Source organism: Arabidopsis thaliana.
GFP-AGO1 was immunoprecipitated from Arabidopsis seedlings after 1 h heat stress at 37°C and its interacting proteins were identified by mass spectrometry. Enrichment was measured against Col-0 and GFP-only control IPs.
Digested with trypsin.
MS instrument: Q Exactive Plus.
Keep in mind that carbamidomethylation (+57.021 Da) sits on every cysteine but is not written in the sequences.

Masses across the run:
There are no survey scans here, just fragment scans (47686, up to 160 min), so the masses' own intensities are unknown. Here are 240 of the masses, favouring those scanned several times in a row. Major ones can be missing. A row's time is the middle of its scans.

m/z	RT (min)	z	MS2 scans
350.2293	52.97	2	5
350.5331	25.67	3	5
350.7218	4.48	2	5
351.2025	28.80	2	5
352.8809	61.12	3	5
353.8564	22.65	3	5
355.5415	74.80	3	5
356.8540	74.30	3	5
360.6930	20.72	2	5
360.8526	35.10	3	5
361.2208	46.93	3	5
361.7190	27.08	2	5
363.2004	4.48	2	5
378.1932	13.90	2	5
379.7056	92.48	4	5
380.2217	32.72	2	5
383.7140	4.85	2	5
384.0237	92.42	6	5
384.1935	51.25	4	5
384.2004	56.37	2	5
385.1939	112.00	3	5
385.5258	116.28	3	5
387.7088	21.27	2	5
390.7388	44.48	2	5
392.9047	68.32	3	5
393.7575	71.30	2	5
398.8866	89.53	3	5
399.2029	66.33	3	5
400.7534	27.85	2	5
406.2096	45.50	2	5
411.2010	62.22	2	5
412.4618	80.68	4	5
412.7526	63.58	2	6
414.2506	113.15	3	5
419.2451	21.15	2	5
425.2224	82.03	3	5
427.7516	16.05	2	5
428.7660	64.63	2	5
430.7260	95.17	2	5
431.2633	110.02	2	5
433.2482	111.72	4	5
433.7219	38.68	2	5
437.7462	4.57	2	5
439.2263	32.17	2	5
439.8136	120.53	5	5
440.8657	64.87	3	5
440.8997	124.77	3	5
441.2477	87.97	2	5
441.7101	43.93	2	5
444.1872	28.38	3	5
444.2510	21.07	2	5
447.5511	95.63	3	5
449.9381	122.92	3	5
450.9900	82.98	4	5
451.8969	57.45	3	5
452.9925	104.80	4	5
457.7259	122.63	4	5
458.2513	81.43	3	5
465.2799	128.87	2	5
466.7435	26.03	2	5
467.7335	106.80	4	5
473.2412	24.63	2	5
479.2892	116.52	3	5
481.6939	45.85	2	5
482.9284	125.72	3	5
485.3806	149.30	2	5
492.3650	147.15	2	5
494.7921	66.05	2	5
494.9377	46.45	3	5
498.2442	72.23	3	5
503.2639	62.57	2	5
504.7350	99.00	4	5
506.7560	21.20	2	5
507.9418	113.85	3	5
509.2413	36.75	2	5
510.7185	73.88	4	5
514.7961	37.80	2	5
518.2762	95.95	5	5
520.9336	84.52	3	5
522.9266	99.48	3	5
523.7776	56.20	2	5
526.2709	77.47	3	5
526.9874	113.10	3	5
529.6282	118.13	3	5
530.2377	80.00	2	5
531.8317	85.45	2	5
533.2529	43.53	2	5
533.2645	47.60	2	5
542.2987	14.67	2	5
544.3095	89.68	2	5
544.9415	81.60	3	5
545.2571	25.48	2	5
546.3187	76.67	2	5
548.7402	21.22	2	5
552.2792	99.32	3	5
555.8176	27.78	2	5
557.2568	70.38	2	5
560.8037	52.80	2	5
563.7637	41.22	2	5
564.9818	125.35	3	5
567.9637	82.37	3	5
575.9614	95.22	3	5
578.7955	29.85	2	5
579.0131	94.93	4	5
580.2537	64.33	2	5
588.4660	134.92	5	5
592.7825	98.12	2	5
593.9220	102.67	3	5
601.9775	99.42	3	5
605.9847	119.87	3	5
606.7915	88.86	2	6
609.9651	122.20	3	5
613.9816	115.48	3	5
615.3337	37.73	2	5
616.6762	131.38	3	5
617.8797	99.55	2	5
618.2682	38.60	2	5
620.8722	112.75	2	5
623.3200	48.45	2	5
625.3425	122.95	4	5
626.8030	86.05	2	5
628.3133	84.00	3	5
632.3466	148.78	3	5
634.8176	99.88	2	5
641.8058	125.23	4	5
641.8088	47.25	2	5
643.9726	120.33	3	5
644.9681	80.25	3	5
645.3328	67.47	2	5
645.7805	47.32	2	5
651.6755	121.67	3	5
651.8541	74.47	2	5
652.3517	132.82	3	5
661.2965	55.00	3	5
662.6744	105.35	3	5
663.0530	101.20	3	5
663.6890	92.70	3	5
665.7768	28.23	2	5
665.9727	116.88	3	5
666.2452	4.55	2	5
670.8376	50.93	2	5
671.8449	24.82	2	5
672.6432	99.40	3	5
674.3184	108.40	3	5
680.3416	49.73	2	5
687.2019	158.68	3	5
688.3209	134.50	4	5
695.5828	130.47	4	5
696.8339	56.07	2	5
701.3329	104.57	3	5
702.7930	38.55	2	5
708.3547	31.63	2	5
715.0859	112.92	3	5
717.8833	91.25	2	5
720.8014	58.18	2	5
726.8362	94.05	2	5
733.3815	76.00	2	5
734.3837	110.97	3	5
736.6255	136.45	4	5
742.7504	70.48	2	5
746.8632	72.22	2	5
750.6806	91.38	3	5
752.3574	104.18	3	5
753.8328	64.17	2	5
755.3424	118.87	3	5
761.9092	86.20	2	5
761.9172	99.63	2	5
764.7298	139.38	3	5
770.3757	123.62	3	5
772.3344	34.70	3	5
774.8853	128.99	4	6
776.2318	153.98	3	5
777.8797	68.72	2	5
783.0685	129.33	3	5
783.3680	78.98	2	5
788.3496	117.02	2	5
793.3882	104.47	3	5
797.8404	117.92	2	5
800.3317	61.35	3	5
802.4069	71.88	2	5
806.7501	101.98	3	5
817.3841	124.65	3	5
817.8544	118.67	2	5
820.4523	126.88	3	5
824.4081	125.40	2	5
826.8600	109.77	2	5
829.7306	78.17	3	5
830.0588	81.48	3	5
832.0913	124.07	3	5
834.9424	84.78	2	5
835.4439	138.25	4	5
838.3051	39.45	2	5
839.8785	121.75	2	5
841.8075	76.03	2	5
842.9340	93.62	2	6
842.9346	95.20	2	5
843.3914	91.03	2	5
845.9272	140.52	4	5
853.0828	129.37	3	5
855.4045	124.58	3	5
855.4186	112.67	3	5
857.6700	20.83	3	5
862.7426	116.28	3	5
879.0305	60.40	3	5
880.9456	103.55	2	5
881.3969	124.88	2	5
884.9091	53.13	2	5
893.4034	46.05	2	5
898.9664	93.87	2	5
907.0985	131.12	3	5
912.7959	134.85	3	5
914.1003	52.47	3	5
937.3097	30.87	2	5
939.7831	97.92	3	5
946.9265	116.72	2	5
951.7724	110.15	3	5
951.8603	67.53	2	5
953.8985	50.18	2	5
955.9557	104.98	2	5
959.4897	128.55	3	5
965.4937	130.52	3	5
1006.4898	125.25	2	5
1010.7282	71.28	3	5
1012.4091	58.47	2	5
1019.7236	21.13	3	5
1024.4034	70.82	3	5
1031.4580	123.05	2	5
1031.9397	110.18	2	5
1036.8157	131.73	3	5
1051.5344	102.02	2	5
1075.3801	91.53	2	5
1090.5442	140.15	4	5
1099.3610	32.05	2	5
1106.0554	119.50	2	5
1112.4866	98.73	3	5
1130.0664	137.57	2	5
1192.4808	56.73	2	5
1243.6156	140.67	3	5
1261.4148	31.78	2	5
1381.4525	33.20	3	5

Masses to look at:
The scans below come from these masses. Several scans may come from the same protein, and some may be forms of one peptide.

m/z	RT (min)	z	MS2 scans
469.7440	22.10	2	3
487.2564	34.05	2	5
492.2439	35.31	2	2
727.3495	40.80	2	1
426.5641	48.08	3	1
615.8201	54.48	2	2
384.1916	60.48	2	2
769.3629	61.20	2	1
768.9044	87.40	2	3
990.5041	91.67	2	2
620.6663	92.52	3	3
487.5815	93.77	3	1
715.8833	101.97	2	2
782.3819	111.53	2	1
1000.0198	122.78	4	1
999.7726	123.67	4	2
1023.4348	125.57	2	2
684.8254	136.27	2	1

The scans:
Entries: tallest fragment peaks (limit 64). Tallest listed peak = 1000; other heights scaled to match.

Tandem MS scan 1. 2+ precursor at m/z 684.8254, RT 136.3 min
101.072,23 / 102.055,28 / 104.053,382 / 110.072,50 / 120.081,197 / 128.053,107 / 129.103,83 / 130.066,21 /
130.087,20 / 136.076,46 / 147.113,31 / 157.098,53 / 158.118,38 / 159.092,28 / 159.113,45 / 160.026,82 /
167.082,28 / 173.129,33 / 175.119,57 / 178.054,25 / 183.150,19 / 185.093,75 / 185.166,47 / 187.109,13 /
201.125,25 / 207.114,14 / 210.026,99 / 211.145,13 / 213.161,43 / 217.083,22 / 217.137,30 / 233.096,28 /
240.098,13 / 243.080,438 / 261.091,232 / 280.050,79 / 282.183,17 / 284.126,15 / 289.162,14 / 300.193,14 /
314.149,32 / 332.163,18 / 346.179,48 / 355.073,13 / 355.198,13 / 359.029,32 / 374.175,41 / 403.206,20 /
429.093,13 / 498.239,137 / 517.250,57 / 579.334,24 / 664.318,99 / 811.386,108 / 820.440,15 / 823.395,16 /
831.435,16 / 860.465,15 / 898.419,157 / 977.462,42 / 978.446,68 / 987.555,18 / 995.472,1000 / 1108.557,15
Matches:
* (+42.01)-SMIPSFFNNNR: near certain
Marked peaks:
101.072,23 <?> / 102.055,28 <a1> / 104.053,382 <imm(M)> / 110.072,50 <?> / 120.081,197 <imm(F)> / 128.053,107 <?> / 129.103,83 <?> / 130.066,21 <?> /
130.087,20 <?> / 136.076,46 <?> / 147.113,31 <?> / 157.098,53 <int(PS-CO)> / 158.118,38 <?> / 159.092,28 <?> / 159.113,45 <?> / 160.026,82 <?> /
167.082,28 <int(PS-H2O)> / 173.129,33 <?> / 175.119,57 <y1> / 178.054,25 <?> / 183.150,19 <int(IP-CO)> / 185.093,75 <int(PS)> / 185.166,47 <?> / 187.109,13 <?> /
201.125,25 <?> / 207.114,14 <?> / 210.026,99 <?> / 211.145,13 <int(IP)> / 213.161,43 <?> / 217.083,22 <?> / 217.137,30 <?> / 233.096,28 <a2> /
240.098,13 <?> / 243.080,438 <b2-H2O> / 261.091,232 <b2> / 280.050,79 <?> / 282.183,17 <?> / 284.126,15 <?> / 289.162,14 <y2> / 300.193,14 <?> /
314.149,32 <int(PSF-H2O)> / 332.163,18 <int(PSF)> / 346.179,48 <a3> / 355.073,13 <?> / 355.198,13 <?> / 359.029,32 <?> / 374.175,41 <b3> / 403.206,20 <y3> /
429.093,13 <?> / 498.239,137 <y8^2> / 517.250,57 <y4> / 579.334,24 <?> / 664.318,99 <y5> / 811.386,108 <y6> / 820.440,15 <?> / 823.395,16 <?> /
831.435,16 <?> / 860.465,15 <?> / 898.419,157 <y7> / 977.462,42 <y8-H2O> / 978.446,68 <y8-NH3> / 987.555,18 <?> / 995.472,1000 <y8> / 1108.557,15 <y9>

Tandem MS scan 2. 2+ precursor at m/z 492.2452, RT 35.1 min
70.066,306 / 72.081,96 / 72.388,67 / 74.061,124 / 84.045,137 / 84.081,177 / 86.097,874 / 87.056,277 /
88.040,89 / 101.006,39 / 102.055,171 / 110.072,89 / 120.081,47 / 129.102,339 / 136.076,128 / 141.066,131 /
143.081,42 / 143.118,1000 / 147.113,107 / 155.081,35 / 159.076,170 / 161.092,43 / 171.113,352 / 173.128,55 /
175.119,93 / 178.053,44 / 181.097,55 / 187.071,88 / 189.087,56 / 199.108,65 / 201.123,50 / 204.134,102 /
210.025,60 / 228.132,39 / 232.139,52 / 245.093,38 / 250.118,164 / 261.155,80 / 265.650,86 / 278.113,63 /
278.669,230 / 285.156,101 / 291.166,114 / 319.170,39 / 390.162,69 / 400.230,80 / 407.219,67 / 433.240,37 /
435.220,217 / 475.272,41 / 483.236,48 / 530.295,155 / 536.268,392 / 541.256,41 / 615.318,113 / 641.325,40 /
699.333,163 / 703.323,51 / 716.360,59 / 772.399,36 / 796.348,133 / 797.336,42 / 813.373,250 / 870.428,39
Matches:
* GLNYTGSSGK: near certain
Marked peaks:
70.066,306 <?> / 72.081,96 <?> / 72.388,67 <?> / 74.061,124 <imm(T)> / 84.045,137 <?> / 84.081,177 <imm(K-NH3)> / 86.097,874 <imm(L/I)> / 87.056,277 <imm(N)> /
88.040,89 <?> / 101.006,39 <?> / 102.055,171 <?> / 110.072,89 <?> / 120.081,47 <?> / 129.102,339 <y1-H2O> / 136.076,128 <imm(Y)> / 141.066,131 <int(TG-H2O)> /
143.081,42 <?> / 143.118,1000 <a2> / 147.113,107 <y1> / 155.081,35 <?> / 159.076,170 <int(TG)> / 161.092,43 <?> / 171.113,352 <b2> / 173.128,55 <?> /
175.119,93 <?> / 178.053,44 <?> / 181.097,55 <?> / 187.071,88 <?> / 189.087,56 <?> / 199.108,65 <?> / 201.123,50 <?> / 204.134,102 <y2> /
210.025,60 <?> / 228.132,39 <int(LN)> / 232.139,52 <?> / 245.093,38 <?> / 250.118,164 <int(NY-CO)> / 261.155,80 <?> / 265.650,86 <?> / 278.113,63 <int(NY)> /
278.669,230 <?> / 285.156,101 <b3> / 291.166,114 <y3> / 319.170,39 <?> / 390.162,69 <?> / 400.230,80 <?> / 407.219,67 <?> / 433.240,37 <?> /
435.220,217 <y5> / 475.272,41 <?> / 483.236,48 <prec-H2O^2> / 530.295,155 <?> / 536.268,392 <y6> / 541.256,41 <?> / 615.318,113 <?> / 641.325,40 <?> /
699.333,163 <y7> / 703.323,51 <?> / 716.360,59 <?> / 772.399,36 <?> / 796.348,133 <y8-NH3> / 797.336,42 <?> / 813.373,250 <y8> / 870.428,39 <?>

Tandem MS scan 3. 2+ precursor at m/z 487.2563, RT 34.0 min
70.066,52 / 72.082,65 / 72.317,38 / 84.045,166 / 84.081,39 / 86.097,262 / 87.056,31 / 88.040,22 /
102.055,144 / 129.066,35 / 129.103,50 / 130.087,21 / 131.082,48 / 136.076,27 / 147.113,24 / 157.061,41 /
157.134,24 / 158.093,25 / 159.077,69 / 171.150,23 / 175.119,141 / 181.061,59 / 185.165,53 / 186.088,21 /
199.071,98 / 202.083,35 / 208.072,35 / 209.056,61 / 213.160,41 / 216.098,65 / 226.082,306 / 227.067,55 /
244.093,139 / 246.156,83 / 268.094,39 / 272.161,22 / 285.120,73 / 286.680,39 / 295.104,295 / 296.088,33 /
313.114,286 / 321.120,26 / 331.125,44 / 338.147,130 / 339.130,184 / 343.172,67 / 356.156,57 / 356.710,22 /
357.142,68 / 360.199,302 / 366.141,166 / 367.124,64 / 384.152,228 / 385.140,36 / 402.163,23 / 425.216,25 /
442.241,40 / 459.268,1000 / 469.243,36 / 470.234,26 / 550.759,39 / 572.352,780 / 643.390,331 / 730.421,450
Matches:
* ENSAIVNAR: near certain
Marked peaks:
70.066,52 <?> / 72.082,65 <imm(V)> / 72.317,38 <?> / 84.045,166 <imm(E-H2O)> / 84.081,39 <?> / 86.097,262 <imm(L/I)> / 87.056,31 <imm(N)> / 88.040,22 <?> /
102.055,144 <a1> / 129.066,35 <?> / 129.103,50 <?> / 130.087,21 <?> / 131.082,48 <int(SA-CO)> / 136.076,27 <?> / 147.113,24 <?> / 157.061,41 <?> /
157.134,24 <?> / 158.093,25 <y1-NH3> / 159.077,69 <int(SA)> / 171.150,23 <?> / 175.119,141 <y1> / 181.061,59 <?> / 185.165,53 <int(IV-CO)> / 186.088,21 <int(NA)> /
199.071,98 <?> / 202.083,35 <int(NS)> / 208.072,35 <?> / 209.056,61 <?> / 213.160,41 <int(IV)> / 216.098,65 <a2> / 226.082,306 <b2-H2O> / 227.067,55 <b2-NH3> /
244.093,139 <b2> / 246.156,83 <y2> / 268.094,39 <?> / 272.161,22 <int(SAI)> / 285.120,73 <?> / 286.680,39 <y5^2> / 295.104,295 <?> / 296.088,33 <?> /
313.114,286 <b3-H2O> / 321.120,26 <?> / 331.125,44 <b3> / 338.147,130 <?> / 339.130,184 <?> / 343.172,67 <y3-NH3> / 356.156,57 <?> / 356.710,22 <y7-H2O^2> /
357.142,68 <?> / 360.199,302 <y3> / 366.141,166 <?> / 367.124,64 <?> / 384.152,228 <b4-H2O> / 385.140,36 <b4-NH3> / 402.163,23 <b4> / 425.216,25 <?> /
442.241,40 <y4-NH3> / 459.268,1000 <y4> / 469.243,36 <?> / 470.234,26 <?> / 550.759,39 <?> / 572.352,780 <y5> / 643.390,331 <y6> / 730.421,450 <y7>

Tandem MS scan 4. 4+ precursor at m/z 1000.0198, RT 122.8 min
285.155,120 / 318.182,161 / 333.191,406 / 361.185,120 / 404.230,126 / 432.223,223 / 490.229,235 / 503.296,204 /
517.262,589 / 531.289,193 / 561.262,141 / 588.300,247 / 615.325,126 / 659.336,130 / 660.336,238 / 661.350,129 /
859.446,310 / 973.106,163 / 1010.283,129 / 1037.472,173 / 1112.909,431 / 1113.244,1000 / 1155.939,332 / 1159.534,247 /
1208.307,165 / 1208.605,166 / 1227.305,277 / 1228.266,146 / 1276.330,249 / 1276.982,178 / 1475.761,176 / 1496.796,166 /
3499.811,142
Matches:
* VAFGGVEPVVSQPPRQPDRINEQPGPSNALSLAAPEGSK selected as M+1: toss-up
* VAFGGVEPVVSQPPRQPDRINEQPGPSN(+0.98)ALSLAAPEGSK: long shot
Marked peaks for the first candidate:
285.155,120 <?> / 318.182,161 <b3> / 333.191,406 <?> / 361.185,120 <int(FGGV)> / 404.230,126 <a5> / 432.223,223 <b5> / 490.229,235 <?> / 503.296,204 <a6> /
517.262,589 <y5> / 531.289,193 <b6> / 561.262,141 <?> / 588.300,247 <y6> / 615.325,126 <?> / 659.336,130 <y7> / 660.336,238 <b7> / 661.350,129 <?> /
859.446,310 <y9> / 973.106,163 <?> / 1010.283,129 <?> / 1037.472,173 <?> / 1112.909,431 <y32^3> / 1113.244,1000 <b32^3> / 1155.939,332 <y33^3> / 1159.534,247 <?> /
1208.307,165 <?> / 1208.605,166 <?> / 1227.305,277 <?> / 1228.266,146 <?> / 1276.330,249 <?> / 1276.982,178 <?> / 1475.761,176 <?> / 1496.796,166 <?> /
3499.811,142 <?>

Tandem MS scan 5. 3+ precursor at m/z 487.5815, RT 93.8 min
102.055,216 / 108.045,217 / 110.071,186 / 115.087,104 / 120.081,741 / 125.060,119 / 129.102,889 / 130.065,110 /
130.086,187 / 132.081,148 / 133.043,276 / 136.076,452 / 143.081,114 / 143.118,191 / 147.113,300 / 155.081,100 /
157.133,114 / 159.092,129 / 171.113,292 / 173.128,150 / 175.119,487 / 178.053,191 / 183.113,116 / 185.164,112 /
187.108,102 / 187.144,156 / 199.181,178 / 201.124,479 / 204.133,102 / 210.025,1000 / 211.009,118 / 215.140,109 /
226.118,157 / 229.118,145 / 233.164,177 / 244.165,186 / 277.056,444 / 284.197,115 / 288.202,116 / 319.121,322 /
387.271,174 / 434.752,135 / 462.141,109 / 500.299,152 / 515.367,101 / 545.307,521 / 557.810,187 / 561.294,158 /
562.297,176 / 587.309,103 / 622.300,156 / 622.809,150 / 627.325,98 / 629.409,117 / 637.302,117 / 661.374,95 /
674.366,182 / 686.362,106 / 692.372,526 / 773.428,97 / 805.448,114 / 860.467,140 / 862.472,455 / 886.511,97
Matches:
* CWDLEQNKVIR: near certain
Marked peaks:
102.055,216 <imm(E)> / 108.045,217 <?> / 110.071,186 <?> / 115.087,104 <?> / 120.081,741 <?> / 125.060,119 <?> / 129.102,889 <?> / 130.065,110 <?> /
130.086,187 <?> / 132.081,148 <?> / 133.043,276 <a1> / 136.076,452 <?> / 143.081,114 <?> / 143.118,191 <?> / 147.113,300 <?> / 155.081,100 <?> /
157.133,114 <?> / 159.092,129 <imm(W)> / 171.113,292 <?> / 173.128,150 <?> / 175.119,487 <y1> / 178.053,191 <?> / 183.113,116 <?> / 185.164,112 <?> /
187.108,102 <?> / 187.144,156 <?> / 199.181,178 <?> / 201.124,479 <?> / 204.133,102 <?> / 210.025,1000 <?> / 211.009,118 <?> / 215.140,109 <?> /
226.118,157 <?> / 229.118,145 <?> / 233.164,177 <?> / 244.165,186 <?> / 277.056,444 <?> / 284.197,115 <?> / 288.202,116 <y2> / 319.121,322 <a2> /
387.271,174 <y3> / 434.752,135 <y7-H2O^2> / 462.141,109 <b3> / 500.299,152 <y8^2> / 515.367,101 <y4> / 545.307,521 <?> / 557.810,187 <y9^2> / 561.294,158 <?> /
562.297,176 <?> / 587.309,103 <?> / 622.300,156 <?> / 622.809,150 <?> / 627.325,98 <?> / 629.409,117 <y5> / 637.302,117 <?> / 661.374,95 <?> /
674.366,182 <?> / 686.362,106 <?> / 692.372,526 <?> / 773.428,97 <?> / 805.448,114 <?> / 860.467,140 <?> / 862.472,455 <?> / 886.511,97 <y7>

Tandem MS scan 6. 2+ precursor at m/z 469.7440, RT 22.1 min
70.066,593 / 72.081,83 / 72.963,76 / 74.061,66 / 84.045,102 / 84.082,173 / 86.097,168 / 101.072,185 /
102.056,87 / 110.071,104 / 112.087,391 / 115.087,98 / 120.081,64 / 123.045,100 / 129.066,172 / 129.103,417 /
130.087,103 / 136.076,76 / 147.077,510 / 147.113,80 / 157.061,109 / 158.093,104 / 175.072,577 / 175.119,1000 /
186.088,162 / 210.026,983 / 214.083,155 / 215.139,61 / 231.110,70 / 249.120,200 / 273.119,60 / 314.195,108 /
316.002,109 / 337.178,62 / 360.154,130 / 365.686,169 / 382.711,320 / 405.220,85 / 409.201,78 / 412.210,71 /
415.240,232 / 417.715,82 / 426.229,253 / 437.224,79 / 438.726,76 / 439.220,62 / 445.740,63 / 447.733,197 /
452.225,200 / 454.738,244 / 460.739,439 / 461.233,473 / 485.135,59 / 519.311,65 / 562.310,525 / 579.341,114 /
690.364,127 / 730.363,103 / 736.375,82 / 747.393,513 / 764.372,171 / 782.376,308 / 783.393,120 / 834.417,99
Matches:
* SSGQFTRR: very likely
Marked peaks:
70.066,593 <?> / 72.081,83 <?> / 72.963,76 <?> / 74.061,66 <imm(T)> / 84.045,102 <imm(Q-NH3)> / 84.082,173 <?> / 86.097,168 <?> / 101.072,185 <imm(Q)> /
102.056,87 <?> / 110.071,104 <?> / 112.087,391 <imm(R-NH3)> / 115.087,98 <?> / 120.081,64 <imm(F)> / 123.045,100 <?> / 129.066,172 <?> / 129.103,417 <?> /
130.087,103 <?> / 136.076,76 <?> / 147.077,510 <a2> / 147.113,80 <?> / 157.061,109 <b2-H2O> / 158.093,104 <y1-NH3> / 175.072,577 <b2> / 175.119,1000 <y1> /
186.088,162 <int(GQ)> / 210.026,983 <?> / 214.083,155 <b3-H2O> / 215.139,61 <?> / 231.110,70 <?> / 249.120,200 <?> / 273.119,60 <int(SGQ)> / 314.195,108 <y2-NH3> /
316.002,109 <?> / 337.178,62 <?> / 360.154,130 <b4> / 365.686,169 <?> / 382.711,320 <y6^2> / 405.220,85 <?> / 409.201,78 <?> / 412.210,71 <?> /
415.240,232 <y3-NH3> / 417.715,82 <y7-NH3^2> / 426.229,253 <y7^2> / 437.224,79 <?> / 438.726,76 <?> / 439.220,62 <?> / 445.740,63 <?> / 447.733,197 <?> /
452.225,200 <?> / 454.738,244 <?> / 460.739,439 <prec-H2O^2> / 461.233,473 <prec-NH3^2> / 485.135,59 <?> / 519.311,65 <?> / 562.310,525 <y4-NH3> / 579.341,114 <y4> /
690.364,127 <y5-NH3> / 730.363,103 <?> / 736.375,82 <a7> / 747.393,513 <y6-NH3> / 764.372,171 <b7> / 782.376,308 <?> / 783.393,120 <?> / 834.417,99 <y7-NH3>

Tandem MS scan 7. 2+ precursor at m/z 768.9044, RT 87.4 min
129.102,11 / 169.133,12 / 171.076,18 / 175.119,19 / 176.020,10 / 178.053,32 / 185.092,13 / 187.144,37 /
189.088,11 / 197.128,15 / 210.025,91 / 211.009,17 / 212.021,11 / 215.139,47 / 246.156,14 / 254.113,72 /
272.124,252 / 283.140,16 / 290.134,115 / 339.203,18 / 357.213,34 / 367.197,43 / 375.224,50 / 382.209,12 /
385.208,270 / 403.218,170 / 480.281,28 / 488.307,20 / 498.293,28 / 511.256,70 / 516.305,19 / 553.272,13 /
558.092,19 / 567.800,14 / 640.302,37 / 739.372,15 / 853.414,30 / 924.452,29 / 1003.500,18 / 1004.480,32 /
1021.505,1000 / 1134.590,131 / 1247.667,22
Matches:
* STTIIPANVSSYQR: near certain
Marked peaks:
129.102,11 <?> / 169.133,12 <?> / 171.076,18 <b2-H2O> / 175.119,19 <y1> / 176.020,10 <?> / 178.053,32 <?> / 185.092,13 <?> / 187.144,37 <int(TI-CO)> /
189.088,11 <b2> / 197.128,15 <int(TI-H2O)> / 210.025,91 <?> / 211.009,17 <?> / 212.021,11 <?> / 215.139,47 <int(TI)> / 246.156,14 <?> / 254.113,72 <?> /
272.124,252 <b3-H2O> / 283.140,16 <int(PAN)> / 290.134,115 <b3> / 339.203,18 <?> / 357.213,34 <?> / 367.197,43 <?> / 375.224,50 <a4> / 382.209,12 <int(PANV)> /
385.208,270 <b4-H2O> / 403.218,170 <b4> / 480.281,28 <?> / 488.307,20 <a5> / 498.293,28 <b5-H2O> / 511.256,70 <y9^2> / 516.305,19 <b5> / 553.272,13 <y4> /
558.092,19 <?> / 567.800,14 <y10^2> / 640.302,37 <y5> / 739.372,15 <y6> / 853.414,30 <y7> / 924.452,29 <y8> / 1003.500,18 <y9-H2O> / 1004.480,32 <y9-NH3> /
1021.505,1000 <y9> / 1134.590,131 <y10> / 1247.667,22 <y11>

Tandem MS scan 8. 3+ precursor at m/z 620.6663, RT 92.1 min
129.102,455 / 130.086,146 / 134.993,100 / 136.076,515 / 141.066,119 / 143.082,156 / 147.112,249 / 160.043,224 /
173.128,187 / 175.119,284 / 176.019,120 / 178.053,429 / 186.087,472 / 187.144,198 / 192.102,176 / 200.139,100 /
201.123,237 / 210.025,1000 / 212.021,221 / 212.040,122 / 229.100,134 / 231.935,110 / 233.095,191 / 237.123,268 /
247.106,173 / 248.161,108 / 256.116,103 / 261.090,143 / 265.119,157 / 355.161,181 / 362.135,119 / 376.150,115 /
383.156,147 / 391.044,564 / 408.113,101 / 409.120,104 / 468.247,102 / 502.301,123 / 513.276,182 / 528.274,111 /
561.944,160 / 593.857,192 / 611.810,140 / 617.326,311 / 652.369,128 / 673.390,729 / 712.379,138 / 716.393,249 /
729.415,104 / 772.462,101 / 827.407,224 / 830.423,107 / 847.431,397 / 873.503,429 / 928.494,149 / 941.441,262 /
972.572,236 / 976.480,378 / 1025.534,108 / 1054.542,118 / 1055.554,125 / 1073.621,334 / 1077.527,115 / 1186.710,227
Matches:
* AAMEN(+0.98)GVLTVTVPKAETK: very likely
Marked peaks:
129.102,455 <y1-H2O> / 130.086,146 <y1-NH3> / 134.993,100 <?> / 136.076,515 <?> / 141.066,119 <?> / 143.082,156 <b2> / 147.112,249 <y1> / 160.043,224 <?> /
173.128,187 <?> / 175.119,284 <?> / 176.019,120 <?> / 178.053,429 <?> / 186.087,472 <?> / 187.144,198 <?> / 192.102,176 <?> / 200.139,100 <?> /
201.123,237 <?> / 210.025,1000 <?> / 212.021,221 <?> / 212.040,122 <?> / 229.100,134 <?> / 231.935,110 <?> / 233.095,191 <?> / 237.123,268 <?> /
247.106,173 <?> / 248.161,108 <y2> / 256.116,103 <?> / 261.090,143 <?> / 265.119,157 <?> / 355.161,181 <?> / 362.135,119 <?> / 376.150,115 <?> /
383.156,147 <?> / 391.044,564 <?> / 408.113,101 <?> / 409.120,104 <?> / 468.247,102 <?> / 502.301,123 <?> / 513.276,182 <?> / 528.274,111 <?> /
561.944,160 <?> / 593.857,192 <y11^2> / 611.810,140 <?> / 617.326,311 <?> / 652.369,128 <?> / 673.390,729 <y6> / 712.379,138 <?> / 716.393,249 <?> /
729.415,104 <y14^2> / 772.462,101 <y7> / 827.407,224 <?> / 830.423,107 <?> / 847.431,397 <?> / 873.503,429 <y8> / 928.494,149 <?> / 941.441,262 <?> /
972.572,236 <y9> / 976.480,378 <?> / 1025.534,108 <?> / 1054.542,118 <?> / 1055.554,125 <?> / 1073.621,334 <y10> / 1077.527,115 <?> / 1186.710,227 <y11>

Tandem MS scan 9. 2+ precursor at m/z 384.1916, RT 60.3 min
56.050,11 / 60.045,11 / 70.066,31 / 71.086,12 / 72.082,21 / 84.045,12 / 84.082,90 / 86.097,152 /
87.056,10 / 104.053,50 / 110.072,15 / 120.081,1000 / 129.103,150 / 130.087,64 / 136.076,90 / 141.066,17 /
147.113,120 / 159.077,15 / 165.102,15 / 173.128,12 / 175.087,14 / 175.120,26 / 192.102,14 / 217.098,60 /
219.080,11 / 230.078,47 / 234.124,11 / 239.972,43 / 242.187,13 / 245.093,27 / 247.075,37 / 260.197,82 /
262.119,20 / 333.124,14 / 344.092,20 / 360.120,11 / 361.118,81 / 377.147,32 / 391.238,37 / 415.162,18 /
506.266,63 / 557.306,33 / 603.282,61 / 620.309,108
Matches:
* SAMSMLK: likely
Marked peaks:
56.050,11 <?> / 60.045,11 <a1> / 70.066,31 <?> / 71.086,12 <?> / 72.082,21 <?> / 84.045,12 <?> / 84.082,90 <imm(K-NH3)> / 86.097,152 <imm(L/I)> /
87.056,10 <?> / 104.053,50 <imm(M)> / 110.072,15 <?> / 120.081,1000 <?> / 129.103,150 <y1-H2O> / 130.087,64 <y1-NH3> / 136.076,90 <?> / 141.066,17 <b2-H2O> /
147.113,120 <y1> / 159.077,15 <b2> / 165.102,15 <?> / 173.128,12 <?> / 175.087,14 <?> / 175.120,26 <?> / 192.102,14 <?> / 217.098,60 <?> /
219.080,11 <?> / 230.078,47 <?> / 234.124,11 <?> / 239.972,43 <?> / 242.187,13 <y2-H2O> / 245.093,27 <?> / 247.075,37 <?> / 260.197,82 <y2> /
262.119,20 <a3> / 333.124,14 <?> / 344.092,20 <?> / 360.120,11 <?> / 361.118,81 <?> / 377.147,32 <b4> / 391.238,37 <y3> / 415.162,18 <?> /
506.266,63 <?> / 557.306,33 <?> / 603.282,61 <?> / 620.309,108 <?>

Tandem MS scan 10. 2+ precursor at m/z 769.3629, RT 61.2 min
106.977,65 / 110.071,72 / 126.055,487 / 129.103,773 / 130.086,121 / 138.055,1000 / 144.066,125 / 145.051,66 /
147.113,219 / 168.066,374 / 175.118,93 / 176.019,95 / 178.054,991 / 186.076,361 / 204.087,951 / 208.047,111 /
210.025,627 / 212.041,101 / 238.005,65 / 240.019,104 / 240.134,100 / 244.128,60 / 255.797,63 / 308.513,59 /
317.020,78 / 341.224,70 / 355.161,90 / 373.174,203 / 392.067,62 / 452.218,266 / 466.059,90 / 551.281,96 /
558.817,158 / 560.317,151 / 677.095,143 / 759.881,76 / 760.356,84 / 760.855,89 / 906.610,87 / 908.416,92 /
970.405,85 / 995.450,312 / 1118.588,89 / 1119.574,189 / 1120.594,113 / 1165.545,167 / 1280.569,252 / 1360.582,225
Matches:
* (+42.01)-SKDGLSNDQVSSMK: near certain
Marked peaks:
106.977,65 <?> / 110.071,72 <?> / 126.055,487 <?> / 129.103,773 <y1-H2O> / 130.086,121 <y1-NH3> / 138.055,1000 <?> / 144.066,125 <?> / 145.051,66 <?> /
147.113,219 <y1> / 168.066,374 <?> / 175.118,93 <?> / 176.019,95 <?> / 178.054,991 <?> / 186.076,361 <?> / 204.087,951 <?> / 208.047,111 <?> /
210.025,627 <?> / 212.041,101 <?> / 238.005,65 <?> / 240.019,104 <?> / 240.134,100 <b2-H2O> / 244.128,60 <?> / 255.797,63 <?> / 308.513,59 <?> /
317.020,78 <?> / 341.224,70 <?> / 355.161,90 <b3-H2O> / 373.174,203 <b3> / 392.067,62 <?> / 452.218,266 <y4> / 466.059,90 <?> / 551.281,96 <y5> /
558.817,158 <?> / 560.317,151 <?> / 677.095,143 <?> / 759.881,76 <?> / 760.356,84 <prec-H2O^2> / 760.855,89 <prec-NH3^2> / 906.610,87 <?> / 908.416,92 <y8> /
970.405,85 <b9-NH3> / 995.450,312 <y9> / 1118.588,89 <?> / 1119.574,189 <?> / 1120.594,113 <?> / 1165.545,167 <y11> / 1280.569,252 <y12> / 1360.582,225 <?>

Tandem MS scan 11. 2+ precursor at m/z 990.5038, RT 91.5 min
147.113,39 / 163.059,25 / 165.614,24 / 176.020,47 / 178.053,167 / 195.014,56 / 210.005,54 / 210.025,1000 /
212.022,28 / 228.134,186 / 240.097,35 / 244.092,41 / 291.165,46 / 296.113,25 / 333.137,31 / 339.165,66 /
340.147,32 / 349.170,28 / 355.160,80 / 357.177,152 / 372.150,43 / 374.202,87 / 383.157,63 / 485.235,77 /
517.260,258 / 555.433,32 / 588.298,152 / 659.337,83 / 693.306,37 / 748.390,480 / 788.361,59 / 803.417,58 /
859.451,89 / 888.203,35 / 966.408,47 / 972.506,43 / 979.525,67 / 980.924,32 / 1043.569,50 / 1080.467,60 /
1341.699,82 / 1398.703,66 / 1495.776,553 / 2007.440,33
Matches:
* INEQPGPSNALSLAAPEGSK: near certain
Marked peaks:
147.113,39 <y1> / 163.059,25 <?> / 165.614,24 <?> / 176.020,47 <?> / 178.053,167 <?> / 195.014,56 <?> / 210.005,54 <?> / 210.025,1000 <?> /
212.022,28 <?> / 228.134,186 <b2> / 240.097,35 <?> / 244.092,41 <int(NE)> / 291.165,46 <y3> / 296.113,25 <?> / 333.137,31 <?> / 339.165,66 <b3-H2O> /
340.147,32 <b3-NH3> / 349.170,28 <?> / 355.160,80 <int(EQP)> / 357.177,152 <b3> / 372.150,43 <int(NEQ)> / 374.202,87 <?> / 383.157,63 <?> / 485.235,77 <b4> /
517.260,258 <y5> / 555.433,32 <?> / 588.298,152 <y6> / 659.337,83 <y7> / 693.306,37 <?> / 748.390,480 <y16^2> / 788.361,59 <?> / 803.417,58 <y17-H2O^2> /
859.451,89 <y9> / 888.203,35 <?> / 966.408,47 <?> / 972.506,43 <?> / 979.525,67 <?> / 980.924,32 <?> / 1043.569,50 <y11> / 1080.467,60 <?> /
1341.699,82 <y14> / 1398.703,66 <?> / 1495.776,553 <y16> / 2007.440,33 <?>

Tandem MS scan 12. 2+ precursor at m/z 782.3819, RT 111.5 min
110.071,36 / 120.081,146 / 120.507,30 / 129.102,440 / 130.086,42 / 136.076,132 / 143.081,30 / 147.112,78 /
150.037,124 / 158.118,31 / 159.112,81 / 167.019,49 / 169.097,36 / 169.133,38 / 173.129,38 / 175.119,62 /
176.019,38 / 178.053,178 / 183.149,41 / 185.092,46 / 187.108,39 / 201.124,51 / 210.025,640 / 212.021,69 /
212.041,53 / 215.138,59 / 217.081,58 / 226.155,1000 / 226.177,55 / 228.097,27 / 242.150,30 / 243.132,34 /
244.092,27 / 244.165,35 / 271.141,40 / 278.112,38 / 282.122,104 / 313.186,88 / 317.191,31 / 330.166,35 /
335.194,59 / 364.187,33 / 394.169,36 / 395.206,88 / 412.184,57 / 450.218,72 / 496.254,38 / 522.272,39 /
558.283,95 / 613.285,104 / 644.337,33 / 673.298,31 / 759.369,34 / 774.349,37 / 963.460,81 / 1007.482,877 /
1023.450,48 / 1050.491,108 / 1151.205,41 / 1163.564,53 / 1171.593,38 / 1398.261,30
Matches: unassigned

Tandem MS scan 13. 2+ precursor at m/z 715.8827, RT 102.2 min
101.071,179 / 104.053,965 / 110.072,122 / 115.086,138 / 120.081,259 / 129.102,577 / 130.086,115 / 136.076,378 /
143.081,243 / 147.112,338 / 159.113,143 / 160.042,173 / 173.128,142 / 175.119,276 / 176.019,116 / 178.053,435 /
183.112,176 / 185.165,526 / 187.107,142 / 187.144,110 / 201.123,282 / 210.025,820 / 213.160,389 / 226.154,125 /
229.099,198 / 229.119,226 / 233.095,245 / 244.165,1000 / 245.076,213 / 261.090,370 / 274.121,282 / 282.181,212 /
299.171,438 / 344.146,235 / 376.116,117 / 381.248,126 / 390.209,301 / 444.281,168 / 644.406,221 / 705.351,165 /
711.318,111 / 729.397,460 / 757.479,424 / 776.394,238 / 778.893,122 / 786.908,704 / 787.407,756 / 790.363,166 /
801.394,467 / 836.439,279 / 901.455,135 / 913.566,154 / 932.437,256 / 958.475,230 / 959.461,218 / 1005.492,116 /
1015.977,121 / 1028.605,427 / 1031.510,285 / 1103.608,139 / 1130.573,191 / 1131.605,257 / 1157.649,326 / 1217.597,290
Against scan 8, the neutral mass is about 429.23 Da lighter. The peaks in common include that scan's b2 and y1. Moved by the same mass: scan 8's y6 to 244.17 (y2 here), y8 to 444.28 (y4 here), y11 to 757.48 (y7 here).
Matches:
* AAMEN(+0.98)GVLTVTVPK: near certain
Marked peaks:
101.071,179 <?> / 104.053,965 <imm(M)> / 110.072,122 <?> / 115.086,138 <a2> / 120.081,259 <?> / 129.102,577 <y1-H2O> / 130.086,115 <y1-NH3> / 136.076,378 <?> /
143.081,243 <b2> / 147.112,338 <y1> / 159.113,143 <?> / 160.042,173 <?> / 173.128,142 <?> / 175.119,276 <?> / 176.019,116 <?> / 178.053,435 <?> /
183.112,176 <?> / 185.165,526 <?> / 187.107,142 <?> / 187.144,110 <?> / 201.123,282 <?> / 210.025,820 <?> / 213.160,389 <?> / 226.154,125 <y2-H2O> /
229.099,198 <?> / 229.119,226 <?> / 233.095,245 <?> / 244.165,1000 <y2> / 245.076,213 <?> / 261.090,370 <?> / 274.121,282 <b3> / 282.181,212 <?> /
299.171,438 <?> / 344.146,235 <?> / 376.116,117 <int(MEN(+0.98))> / 381.248,126 <?> / 390.209,301 <?> / 444.281,168 <y4> / 644.406,221 <?> / 705.351,165 <?> /
711.318,111 <?> / 729.397,460 <?> / 757.479,424 <y7> / 776.394,238 <?> / 778.893,122 <?> / 786.908,704 <?> / 787.407,756 <?> / 790.363,166 <?> /
801.394,467 <?> / 836.439,279 <?> / 901.455,135 <?> / 913.566,154 <y9> / 932.437,256 <?> / 958.475,230 <?> / 959.461,218 <?> / 1005.492,116 <?> /
1015.977,121 <?> / 1028.605,427 <y10> / 1031.510,285 <?> / 1103.608,139 <?> / 1130.573,191 <?> / 1131.605,257 <?> / 1157.649,326 <y11> / 1217.597,290 <?>

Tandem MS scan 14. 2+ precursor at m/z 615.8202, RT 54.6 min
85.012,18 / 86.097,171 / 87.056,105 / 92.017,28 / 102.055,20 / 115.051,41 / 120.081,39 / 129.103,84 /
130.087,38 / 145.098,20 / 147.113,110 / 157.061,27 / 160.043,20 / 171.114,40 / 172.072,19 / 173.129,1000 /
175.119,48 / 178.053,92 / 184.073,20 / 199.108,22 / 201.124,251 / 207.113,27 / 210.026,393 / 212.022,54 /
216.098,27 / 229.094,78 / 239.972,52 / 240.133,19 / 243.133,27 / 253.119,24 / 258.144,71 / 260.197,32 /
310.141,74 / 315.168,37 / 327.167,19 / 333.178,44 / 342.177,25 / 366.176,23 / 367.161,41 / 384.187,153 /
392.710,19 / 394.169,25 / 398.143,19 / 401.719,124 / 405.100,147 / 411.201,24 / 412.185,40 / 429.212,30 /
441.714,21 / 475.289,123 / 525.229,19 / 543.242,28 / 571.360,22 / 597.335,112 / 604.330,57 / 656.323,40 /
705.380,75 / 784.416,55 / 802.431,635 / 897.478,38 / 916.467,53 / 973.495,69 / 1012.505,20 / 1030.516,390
Matches:
* SLGGNPTESQLK: near certain
Marked peaks:
85.012,18 <?> / 86.097,171 <imm(L/I)> / 87.056,105 <imm(N)> / 92.017,28 <?> / 102.055,20 <imm(E)> / 115.051,41 <int(GG)> / 120.081,39 <?> / 129.103,84 <y1-H2O> /
130.087,38 <y1-NH3> / 145.098,20 <?> / 147.113,110 <y1> / 157.061,27 <?> / 160.043,20 <?> / 171.114,40 <int(LG)> / 172.072,19 <int(GN)> / 173.129,1000 <a2> /
175.119,48 <?> / 178.053,92 <?> / 184.073,20 <?> / 199.108,22 <int(PT)> / 201.124,251 <b2> / 207.113,27 <?> / 210.026,393 <?> / 212.022,54 <?> /
216.098,27 <int(SQ)> / 229.094,78 <int(GGN)> / 239.972,52 <?> / 240.133,19 <b3-H2O> / 243.133,27 <?> / 253.119,24 <?> / 258.144,71 <b3> / 260.197,32 <y2> /
310.141,74 <?> / 315.168,37 <b4> / 327.167,19 <?> / 333.178,44 <?> / 342.177,25 <int(LGGN)> / 366.176,23 <?> / 367.161,41 <?> / 384.187,153 <?> /
392.710,19 <y7-H2O^2> / 394.169,25 <?> / 398.143,19 <?> / 401.719,124 <y7^2> / 405.100,147 <?> / 411.201,24 <b5-H2O> / 412.185,40 <b5-NH3> / 429.212,30 <b5> /
441.714,21 <?> / 475.289,123 <y4> / 525.229,19 <?> / 543.242,28 <int(PTESQ)> / 571.360,22 <?> / 597.335,112 <?> / 604.330,57 <y5> / 656.323,40 <int(PTESQL)> /
705.380,75 <y6> / 784.416,55 <y7-H2O> / 802.431,635 <y7> / 897.478,38 <?> / 916.467,53 <y8> / 973.495,69 <y9> / 1012.505,20 <y10-H2O> / 1030.516,390 <y10>

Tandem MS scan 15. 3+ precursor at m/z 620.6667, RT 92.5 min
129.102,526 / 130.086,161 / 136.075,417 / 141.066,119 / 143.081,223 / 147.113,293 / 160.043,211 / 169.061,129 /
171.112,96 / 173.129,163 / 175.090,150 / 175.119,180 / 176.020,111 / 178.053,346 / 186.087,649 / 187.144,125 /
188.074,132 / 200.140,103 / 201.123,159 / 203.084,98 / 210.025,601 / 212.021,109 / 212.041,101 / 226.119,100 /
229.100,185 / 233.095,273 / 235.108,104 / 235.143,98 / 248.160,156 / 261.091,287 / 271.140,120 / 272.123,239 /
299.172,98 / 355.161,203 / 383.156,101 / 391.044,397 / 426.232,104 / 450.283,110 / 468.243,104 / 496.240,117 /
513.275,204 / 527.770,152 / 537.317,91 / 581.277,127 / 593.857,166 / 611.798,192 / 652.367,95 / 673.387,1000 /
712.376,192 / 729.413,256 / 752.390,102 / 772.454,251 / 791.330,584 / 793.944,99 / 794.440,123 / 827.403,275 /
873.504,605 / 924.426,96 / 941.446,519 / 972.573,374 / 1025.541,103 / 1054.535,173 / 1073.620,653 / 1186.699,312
The same precursor as scan 8 and at about the same time. Shared peaks include scan 8's y6, y7, y8, y9, y10, y11, y11^2 and y14^2.
Matches:
* AAMEN(+0.98)GVLTVTVPKAETK: very likely
Marked peaks:
129.102,526 <y1-H2O> / 130.086,161 <y1-NH3> / 136.075,417 <?> / 141.066,119 <?> / 143.081,223 <b2> / 147.113,293 <y1> / 160.043,211 <?> / 169.061,129 <?> /
171.112,96 <?> / 173.129,163 <?> / 175.090,150 <?> / 175.119,180 <?> / 176.020,111 <?> / 178.053,346 <?> / 186.087,649 <?> / 187.144,125 <?> /
188.074,132 <?> / 200.140,103 <?> / 201.123,159 <?> / 203.084,98 <?> / 210.025,601 <?> / 212.021,109 <?> / 212.041,101 <?> / 226.119,100 <?> /
229.100,185 <?> / 233.095,273 <?> / 235.108,104 <?> / 235.143,98 <?> / 248.160,156 <y2> / 261.091,287 <?> / 271.140,120 <?> / 272.123,239 <int(N(+0.98)GV)> /
299.172,98 <?> / 355.161,203 <?> / 383.156,101 <?> / 391.044,397 <?> / 426.232,104 <int(PKAE)> / 450.283,110 <?> / 468.243,104 <?> / 496.240,117 <?> /
513.275,204 <?> / 527.770,152 <?> / 537.317,91 <y10^2> / 581.277,127 <?> / 593.857,166 <y11^2> / 611.798,192 <?> / 652.367,95 <?> / 673.387,1000 <y6> /
712.376,192 <?> / 729.413,256 <y14^2> / 752.390,102 <?> / 772.454,251 <y7> / 791.330,584 <?> / 793.944,99 <y15^2> / 794.440,123 <y15^2 M+1> / 827.403,275 <?> /
873.504,605 <y8> / 924.426,96 <?> / 941.446,519 <?> / 972.573,374 <y9> / 1025.541,103 <?> / 1054.535,173 <?> / 1073.620,653 <y10> / 1186.699,312 <y11>

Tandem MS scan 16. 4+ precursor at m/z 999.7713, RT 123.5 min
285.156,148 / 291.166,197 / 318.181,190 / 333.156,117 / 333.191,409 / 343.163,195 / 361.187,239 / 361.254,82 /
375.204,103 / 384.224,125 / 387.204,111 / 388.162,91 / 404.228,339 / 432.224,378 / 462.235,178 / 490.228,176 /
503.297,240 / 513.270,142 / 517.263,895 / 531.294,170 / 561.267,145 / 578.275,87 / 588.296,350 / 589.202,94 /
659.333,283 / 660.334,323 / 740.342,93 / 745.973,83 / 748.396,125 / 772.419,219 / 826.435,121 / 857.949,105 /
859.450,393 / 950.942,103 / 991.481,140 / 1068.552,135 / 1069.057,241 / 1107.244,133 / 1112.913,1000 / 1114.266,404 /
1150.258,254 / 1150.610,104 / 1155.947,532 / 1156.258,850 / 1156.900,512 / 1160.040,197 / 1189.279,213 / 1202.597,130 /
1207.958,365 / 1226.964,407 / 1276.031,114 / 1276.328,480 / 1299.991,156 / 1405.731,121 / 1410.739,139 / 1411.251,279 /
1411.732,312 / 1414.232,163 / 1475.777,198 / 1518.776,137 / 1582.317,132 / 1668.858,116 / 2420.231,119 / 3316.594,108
Against scan 11, the neutral mass is about 2016.06 Da heavier. Shared peaks include scan 11's y3, y5, y6, y7, y9 and y16^2.
Matches:
* VAFGGVEPVVSQPPRQPDRINEQPGPSNALSLAAPEGSK: very likely
Marked peaks:
285.156,148 <?> / 291.166,197 <y3> / 318.181,190 <b3> / 333.156,117 <int(AFGG)> / 333.191,409 <?> / 343.163,195 <int(GGVE)> / 361.187,239 <int(FGGV)> / 361.254,82 <?> /
375.204,103 <b4> / 384.224,125 <?> / 387.204,111 <?> / 388.162,91 <?> / 404.228,339 <a5> / 432.224,378 <b5> / 462.235,178 <?> / 490.228,176 <?> /
503.297,240 <a6> / 513.270,142 <?> / 517.263,895 <y5> / 531.294,170 <b6> / 561.267,145 <?> / 578.275,87 <?> / 588.296,350 <y6> / 589.202,94 <?> /
659.333,283 <y7> / 660.334,323 <b7> / 740.342,93 <?> / 745.973,83 <?> / 748.396,125 <y16^2> / 772.419,219 <y8> / 826.435,121 <?> / 857.949,105 <?> /
859.450,393 <y9> / 950.942,103 <?> / 991.481,140 <?> / 1068.552,135 <y21^2> / 1069.057,241 <y21^2 M+1> / 1107.244,133 <?> / 1112.913,1000 <y32^3> / 1114.266,404 <?> /
1150.258,254 <?> / 1150.610,104 <?> / 1155.947,532 <?> / 1156.258,850 <?> / 1156.900,512 <?> / 1160.040,197 <?> / 1189.279,213 <?> / 1202.597,130 <?> /
1207.958,365 <y35^3> / 1226.964,407 <y36^3> / 1276.031,114 <?> / 1276.328,480 <?> / 1299.991,156 <?> / 1405.731,121 <?> / 1410.739,139 <?> / 1411.251,279 <?> /
1411.732,312 <?> / 1414.232,163 <?> / 1475.777,198 <?> / 1518.776,137 <?> / 1582.317,132 <?> / 1668.858,116 <y32^2> / 2420.231,119 <?> / 3316.594,108 <?>

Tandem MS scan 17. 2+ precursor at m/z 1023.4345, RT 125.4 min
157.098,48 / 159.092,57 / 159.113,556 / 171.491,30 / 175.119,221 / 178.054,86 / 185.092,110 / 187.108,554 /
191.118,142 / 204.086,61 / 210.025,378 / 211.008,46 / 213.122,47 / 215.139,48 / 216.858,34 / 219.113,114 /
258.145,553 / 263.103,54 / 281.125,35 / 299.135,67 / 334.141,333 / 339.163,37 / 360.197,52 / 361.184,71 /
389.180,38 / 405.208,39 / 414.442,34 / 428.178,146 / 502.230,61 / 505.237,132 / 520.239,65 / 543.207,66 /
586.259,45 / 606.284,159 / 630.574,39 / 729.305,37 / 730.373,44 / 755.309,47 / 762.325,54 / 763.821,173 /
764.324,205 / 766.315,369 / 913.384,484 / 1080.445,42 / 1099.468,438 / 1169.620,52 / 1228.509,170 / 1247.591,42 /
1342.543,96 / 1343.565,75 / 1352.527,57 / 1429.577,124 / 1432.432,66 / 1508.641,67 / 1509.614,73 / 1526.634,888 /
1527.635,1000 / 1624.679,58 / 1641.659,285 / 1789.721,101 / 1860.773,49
Matches:
* SVAFDPSNEWFCTGSADR: near certain
Marked peaks:
157.098,48 <int(PS-CO)> / 159.092,57 <imm(W)> / 159.113,556 <a2> / 171.491,30 <?> / 175.119,221 <y1> / 178.054,86 <?> / 185.092,110 <int(PS)> / 187.108,554 <b2> /
191.118,142 <int(AF-CO)> / 204.086,61 <?> / 210.025,378 <?> / 211.008,46 <?> / 213.122,47 <?> / 215.139,48 <?> / 216.858,34 <?> / 219.113,114 <int(AF)> /
258.145,553 <b3> / 263.103,54 <int(FD)> / 281.125,35 <int(PSN-H2O)> / 299.135,67 <int(PSN)> / 334.141,333 <int(AFD)> / 339.163,37 <?> / 360.197,52 <?> / 361.184,71 <y3> /
389.180,38 <?> / 405.208,39 <?> / 414.442,34 <?> / 428.178,146 <int(PSNE)> / 502.230,61 <b5-H2O> / 505.237,132 <y5> / 520.239,65 <b5> / 543.207,66 <?> /
586.259,45 <?> / 606.284,159 <y6> / 630.574,39 <?> / 729.305,37 <?> / 730.373,44 <?> / 755.309,47 <y13-NH3^2> / 762.325,54 <?> / 763.821,173 <y13^2> /
764.324,205 <y13^2 M+1> / 766.315,369 <y7> / 913.384,484 <y8> / 1080.445,42 <?> / 1099.468,438 <y9> / 1169.620,52 <?> / 1228.509,170 <y10> / 1247.591,42 <?> /
1342.543,96 <y11> / 1343.565,75 <?> / 1352.527,57 <?> / 1429.577,124 <y12> / 1432.432,66 <?> / 1508.641,67 <?> / 1509.614,73 <y13-NH3> / 1526.634,888 <y13> /
1527.635,1000 <y13 M+1> / 1624.679,58 <?> / 1641.659,285 <y14> / 1789.721,101 <?> / 1860.773,49 <?>

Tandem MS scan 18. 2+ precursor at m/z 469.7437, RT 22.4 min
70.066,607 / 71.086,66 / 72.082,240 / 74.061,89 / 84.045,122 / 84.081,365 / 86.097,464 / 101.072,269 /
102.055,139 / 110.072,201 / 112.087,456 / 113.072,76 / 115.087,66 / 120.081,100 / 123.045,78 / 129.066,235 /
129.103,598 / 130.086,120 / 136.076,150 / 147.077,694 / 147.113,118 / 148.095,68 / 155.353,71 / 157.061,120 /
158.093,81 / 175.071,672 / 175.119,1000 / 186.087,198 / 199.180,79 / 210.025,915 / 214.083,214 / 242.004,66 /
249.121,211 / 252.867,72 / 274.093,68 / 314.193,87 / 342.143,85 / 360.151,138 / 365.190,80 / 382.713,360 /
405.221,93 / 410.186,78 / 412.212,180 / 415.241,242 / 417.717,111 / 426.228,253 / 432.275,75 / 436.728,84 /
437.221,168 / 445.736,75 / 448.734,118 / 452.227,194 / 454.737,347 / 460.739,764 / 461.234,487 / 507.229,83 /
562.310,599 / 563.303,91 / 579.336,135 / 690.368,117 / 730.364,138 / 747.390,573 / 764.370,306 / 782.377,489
The same precursor as scan 6 and at about the same time. Shared peaks include scan 6's b2, b4, b7, y1, y4, y6^2 and y7^2.
Matches:
* SSGQFTRR: near certain
Marked peaks:
70.066,607 <?> / 71.086,66 <?> / 72.082,240 <?> / 74.061,89 <imm(T)> / 84.045,122 <imm(Q-NH3)> / 84.081,365 <?> / 86.097,464 <?> / 101.072,269 <imm(Q)> /
102.055,139 <?> / 110.072,201 <?> / 112.087,456 <imm(R-NH3)> / 113.072,76 <?> / 115.087,66 <?> / 120.081,100 <imm(F)> / 123.045,78 <?> / 129.066,235 <?> /
129.103,598 <?> / 130.086,120 <?> / 136.076,150 <?> / 147.077,694 <a2> / 147.113,118 <?> / 148.095,68 <?> / 155.353,71 <?> / 157.061,120 <b2-H2O> /
158.093,81 <y1-NH3> / 175.071,672 <b2> / 175.119,1000 <y1> / 186.087,198 <int(GQ)> / 199.180,79 <?> / 210.025,915 <?> / 214.083,214 <b3-H2O> / 242.004,66 <?> /
249.121,211 <?> / 252.867,72 <?> / 274.093,68 <?> / 314.193,87 <y2-NH3> / 342.143,85 <b4-H2O> / 360.151,138 <b4> / 365.190,80 <?> / 382.713,360 <y6^2> /
405.221,93 <?> / 410.186,78 <?> / 412.212,180 <?> / 415.241,242 <y3-NH3> / 417.717,111 <y7-NH3^2> / 426.228,253 <y7^2> / 432.275,75 <?> / 436.728,84 <?> /
437.221,168 <?> / 445.736,75 <?> / 448.734,118 <?> / 452.227,194 <?> / 454.737,347 <?> / 460.739,764 <prec-H2O^2> / 461.234,487 <prec-NH3^2> / 507.229,83 <?> /
562.310,599 <y4-NH3> / 563.303,91 <?> / 579.336,135 <y4> / 690.368,117 <y5-NH3> / 730.364,138 <?> / 747.390,573 <y6-NH3> / 764.370,306 <b7> / 782.377,489 <?>

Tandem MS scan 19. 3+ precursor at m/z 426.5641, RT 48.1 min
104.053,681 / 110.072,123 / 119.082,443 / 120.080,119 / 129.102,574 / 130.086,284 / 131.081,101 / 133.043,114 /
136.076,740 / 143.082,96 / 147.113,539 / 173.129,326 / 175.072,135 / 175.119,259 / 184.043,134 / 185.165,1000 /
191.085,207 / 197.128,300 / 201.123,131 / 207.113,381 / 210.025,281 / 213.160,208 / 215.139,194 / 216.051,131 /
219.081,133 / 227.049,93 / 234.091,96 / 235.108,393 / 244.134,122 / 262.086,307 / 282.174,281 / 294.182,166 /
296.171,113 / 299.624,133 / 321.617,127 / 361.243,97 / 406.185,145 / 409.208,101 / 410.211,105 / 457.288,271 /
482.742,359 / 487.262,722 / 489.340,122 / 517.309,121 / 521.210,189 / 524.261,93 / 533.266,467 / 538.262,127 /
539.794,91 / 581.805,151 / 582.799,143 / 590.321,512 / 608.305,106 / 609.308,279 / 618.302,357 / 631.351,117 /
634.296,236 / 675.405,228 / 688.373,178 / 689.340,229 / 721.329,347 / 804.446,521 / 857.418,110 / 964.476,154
Matches:
* LVTCEADKTIK: near certain
Marked peaks:
104.053,681 <?> / 110.072,123 <?> / 119.082,443 <?> / 120.080,119 <?> / 129.102,574 <y1-H2O> / 130.086,284 <y1-NH3> / 131.081,101 <?> / 133.043,114 <imm(C(cam))> /
136.076,740 <?> / 143.082,96 <?> / 147.113,539 <y1> / 173.129,326 <?> / 175.072,135 <?> / 175.119,259 <?> / 184.043,134 <?> / 185.165,1000 <a2> /
191.085,207 <?> / 197.128,300 <?> / 201.123,131 <?> / 207.113,381 <?> / 210.025,281 <?> / 213.160,208 <b2> / 215.139,194 <?> / 216.051,131 <?> /
219.081,133 <?> / 227.049,93 <?> / 234.091,96 <?> / 235.108,393 <?> / 244.134,122 <?> / 262.086,307 <?> / 282.174,281 <?> / 294.182,166 <?> /
296.171,113 <?> / 299.624,133 <?> / 321.617,127 <?> / 361.243,97 <y3> / 406.185,145 <?> / 409.208,101 <?> / 410.211,105 <?> / 457.288,271 <?> /
482.742,359 <y8^2> / 487.262,722 <?> / 489.340,122 <y4> / 517.309,121 <?> / 521.210,189 <?> / 524.261,93 <y9-H2O^2> / 533.266,467 <y9^2> / 538.262,127 <?> /
539.794,91 <?> / 581.805,151 <?> / 582.799,143 <y10^2> / 590.321,512 <?> / 608.305,106 <?> / 609.308,279 <?> / 618.302,357 <?> / 631.351,117 <?> /
634.296,236 <?> / 675.405,228 <y6> / 688.373,178 <?> / 689.340,229 <?> / 721.329,347 <?> / 804.446,521 <y7> / 857.418,110 <?> / 964.476,154 <y8>

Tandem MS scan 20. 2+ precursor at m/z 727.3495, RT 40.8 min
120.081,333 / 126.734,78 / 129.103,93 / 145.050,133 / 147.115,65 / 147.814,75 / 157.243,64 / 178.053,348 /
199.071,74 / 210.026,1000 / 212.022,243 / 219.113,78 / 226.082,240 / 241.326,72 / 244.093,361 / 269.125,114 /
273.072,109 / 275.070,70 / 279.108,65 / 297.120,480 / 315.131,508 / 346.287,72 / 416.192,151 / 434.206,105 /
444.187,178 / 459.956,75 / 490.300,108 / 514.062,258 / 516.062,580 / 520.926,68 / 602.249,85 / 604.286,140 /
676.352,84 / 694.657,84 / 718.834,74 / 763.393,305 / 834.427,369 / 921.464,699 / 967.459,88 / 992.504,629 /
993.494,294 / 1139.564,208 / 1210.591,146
Matches:
* ENAFASASADNTKK: near certain
Marked peaks:
120.081,333 <imm(F)> / 126.734,78 <?> / 129.103,93 <y1-H2O> / 145.050,133 <?> / 147.115,65 <y1> / 147.814,75 <?> / 157.243,64 <?> / 178.053,348 <?> /
199.071,74 <?> / 210.026,1000 <?> / 212.022,243 <?> / 219.113,78 <int(AF)> / 226.082,240 <b2-H2O> / 241.326,72 <?> / 244.093,361 <b2> / 269.125,114 <?> /
273.072,109 <?> / 275.070,70 <?> / 279.108,65 <?> / 297.120,480 <b3-H2O> / 315.131,508 <b3> / 346.287,72 <?> / 416.192,151 <?> / 434.206,105 <?> /
444.187,178 <b4-H2O> / 459.956,75 <?> / 490.300,108 <y4> / 514.062,258 <?> / 516.062,580 <?> / 520.926,68 <?> / 602.249,85 <b6-H2O> / 604.286,140 <?> /
676.352,84 <y6> / 694.657,84 <?> / 718.834,74 <prec-NH3^2> / 763.393,305 <y7> / 834.427,369 <y8> / 921.464,699 <y9> / 967.459,88 <?> / 992.504,629 <y10> /
993.494,294 <?> / 1139.564,208 <y11> / 1210.591,146 <y12>

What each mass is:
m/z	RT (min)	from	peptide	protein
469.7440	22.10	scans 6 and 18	SSGQFTRR	HSP17.6B
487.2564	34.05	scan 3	ENSAIVNAR	HSP17.6B
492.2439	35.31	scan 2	GLNYTGSSGK	PRL1
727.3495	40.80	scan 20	ENAFASASADNTKK	PRL1
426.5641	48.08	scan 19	LVTCEADKTIK	PRL1
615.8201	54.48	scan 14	SLGGNPTESQLK	CML14
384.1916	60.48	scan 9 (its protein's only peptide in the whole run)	SAMSMLK (uncertain)	INVD, if the peptide is right (rests on one peptide)
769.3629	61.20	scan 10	(+42.01)-SKDGLSNDQVSSMK	CML14
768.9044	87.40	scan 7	STTIIPANVSSYQR	PRL1
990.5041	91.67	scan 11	INEQPGPSNALSLAAPEGSK	PRL1
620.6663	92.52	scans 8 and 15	AAMEN(+0.98)GVLTVTVPKAETK	HSP17.6B
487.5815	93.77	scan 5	CWDLEQNKVIR	PRL1 (or a close relative)
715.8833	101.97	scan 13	AAMEN(+0.98)GVLTVTVPK	HSP17.6B
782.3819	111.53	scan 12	unassigned	-
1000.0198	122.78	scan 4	VAFGGVEPVVSQPPRQPDRINEQPGPSNALSLAAPEGSK selected as M+1 (only a guess)	PRL1, if the peptide is right
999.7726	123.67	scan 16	VAFGGVEPVVSQPPRQPDRINEQPGPSNALSLAAPEGSK	PRL1
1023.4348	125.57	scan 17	SVAFDPSNEWFCTGSADR	PRL1 (or a close relative)
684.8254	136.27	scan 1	(+42.01)-SMIPSFFNNNR	HSP17.6B

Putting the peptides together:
- Scans 1, 3, 6, 8, 13, 15 and 18: 5 peptides of 17.6 kDa class I heat shock protein 2 (HSP17.6B, Q9ZW31). These scans cover residues 2-12, 39-47, 104-111 and 125-142 of its 153 residues.
- Scans 2, 5, 7, 11, 16, 17, 19 and 20: 8 peptides of Protein pleiotropic regulatory locus 1 (PRL1, Q42384). These scans cover residues 56-94, 119-142, 181-198, 244-254, 356-369 and 450-460 of its 486 residues. 2 of the peptides could also come from a close relative. Scan 4 may belong here too.
- Scans 10 and 14: 2 peptides of Probable calcium-binding protein CML14 (CML14, Q8VZ50). These scans cover residues 2-15 and 40-51 of its 148 residues.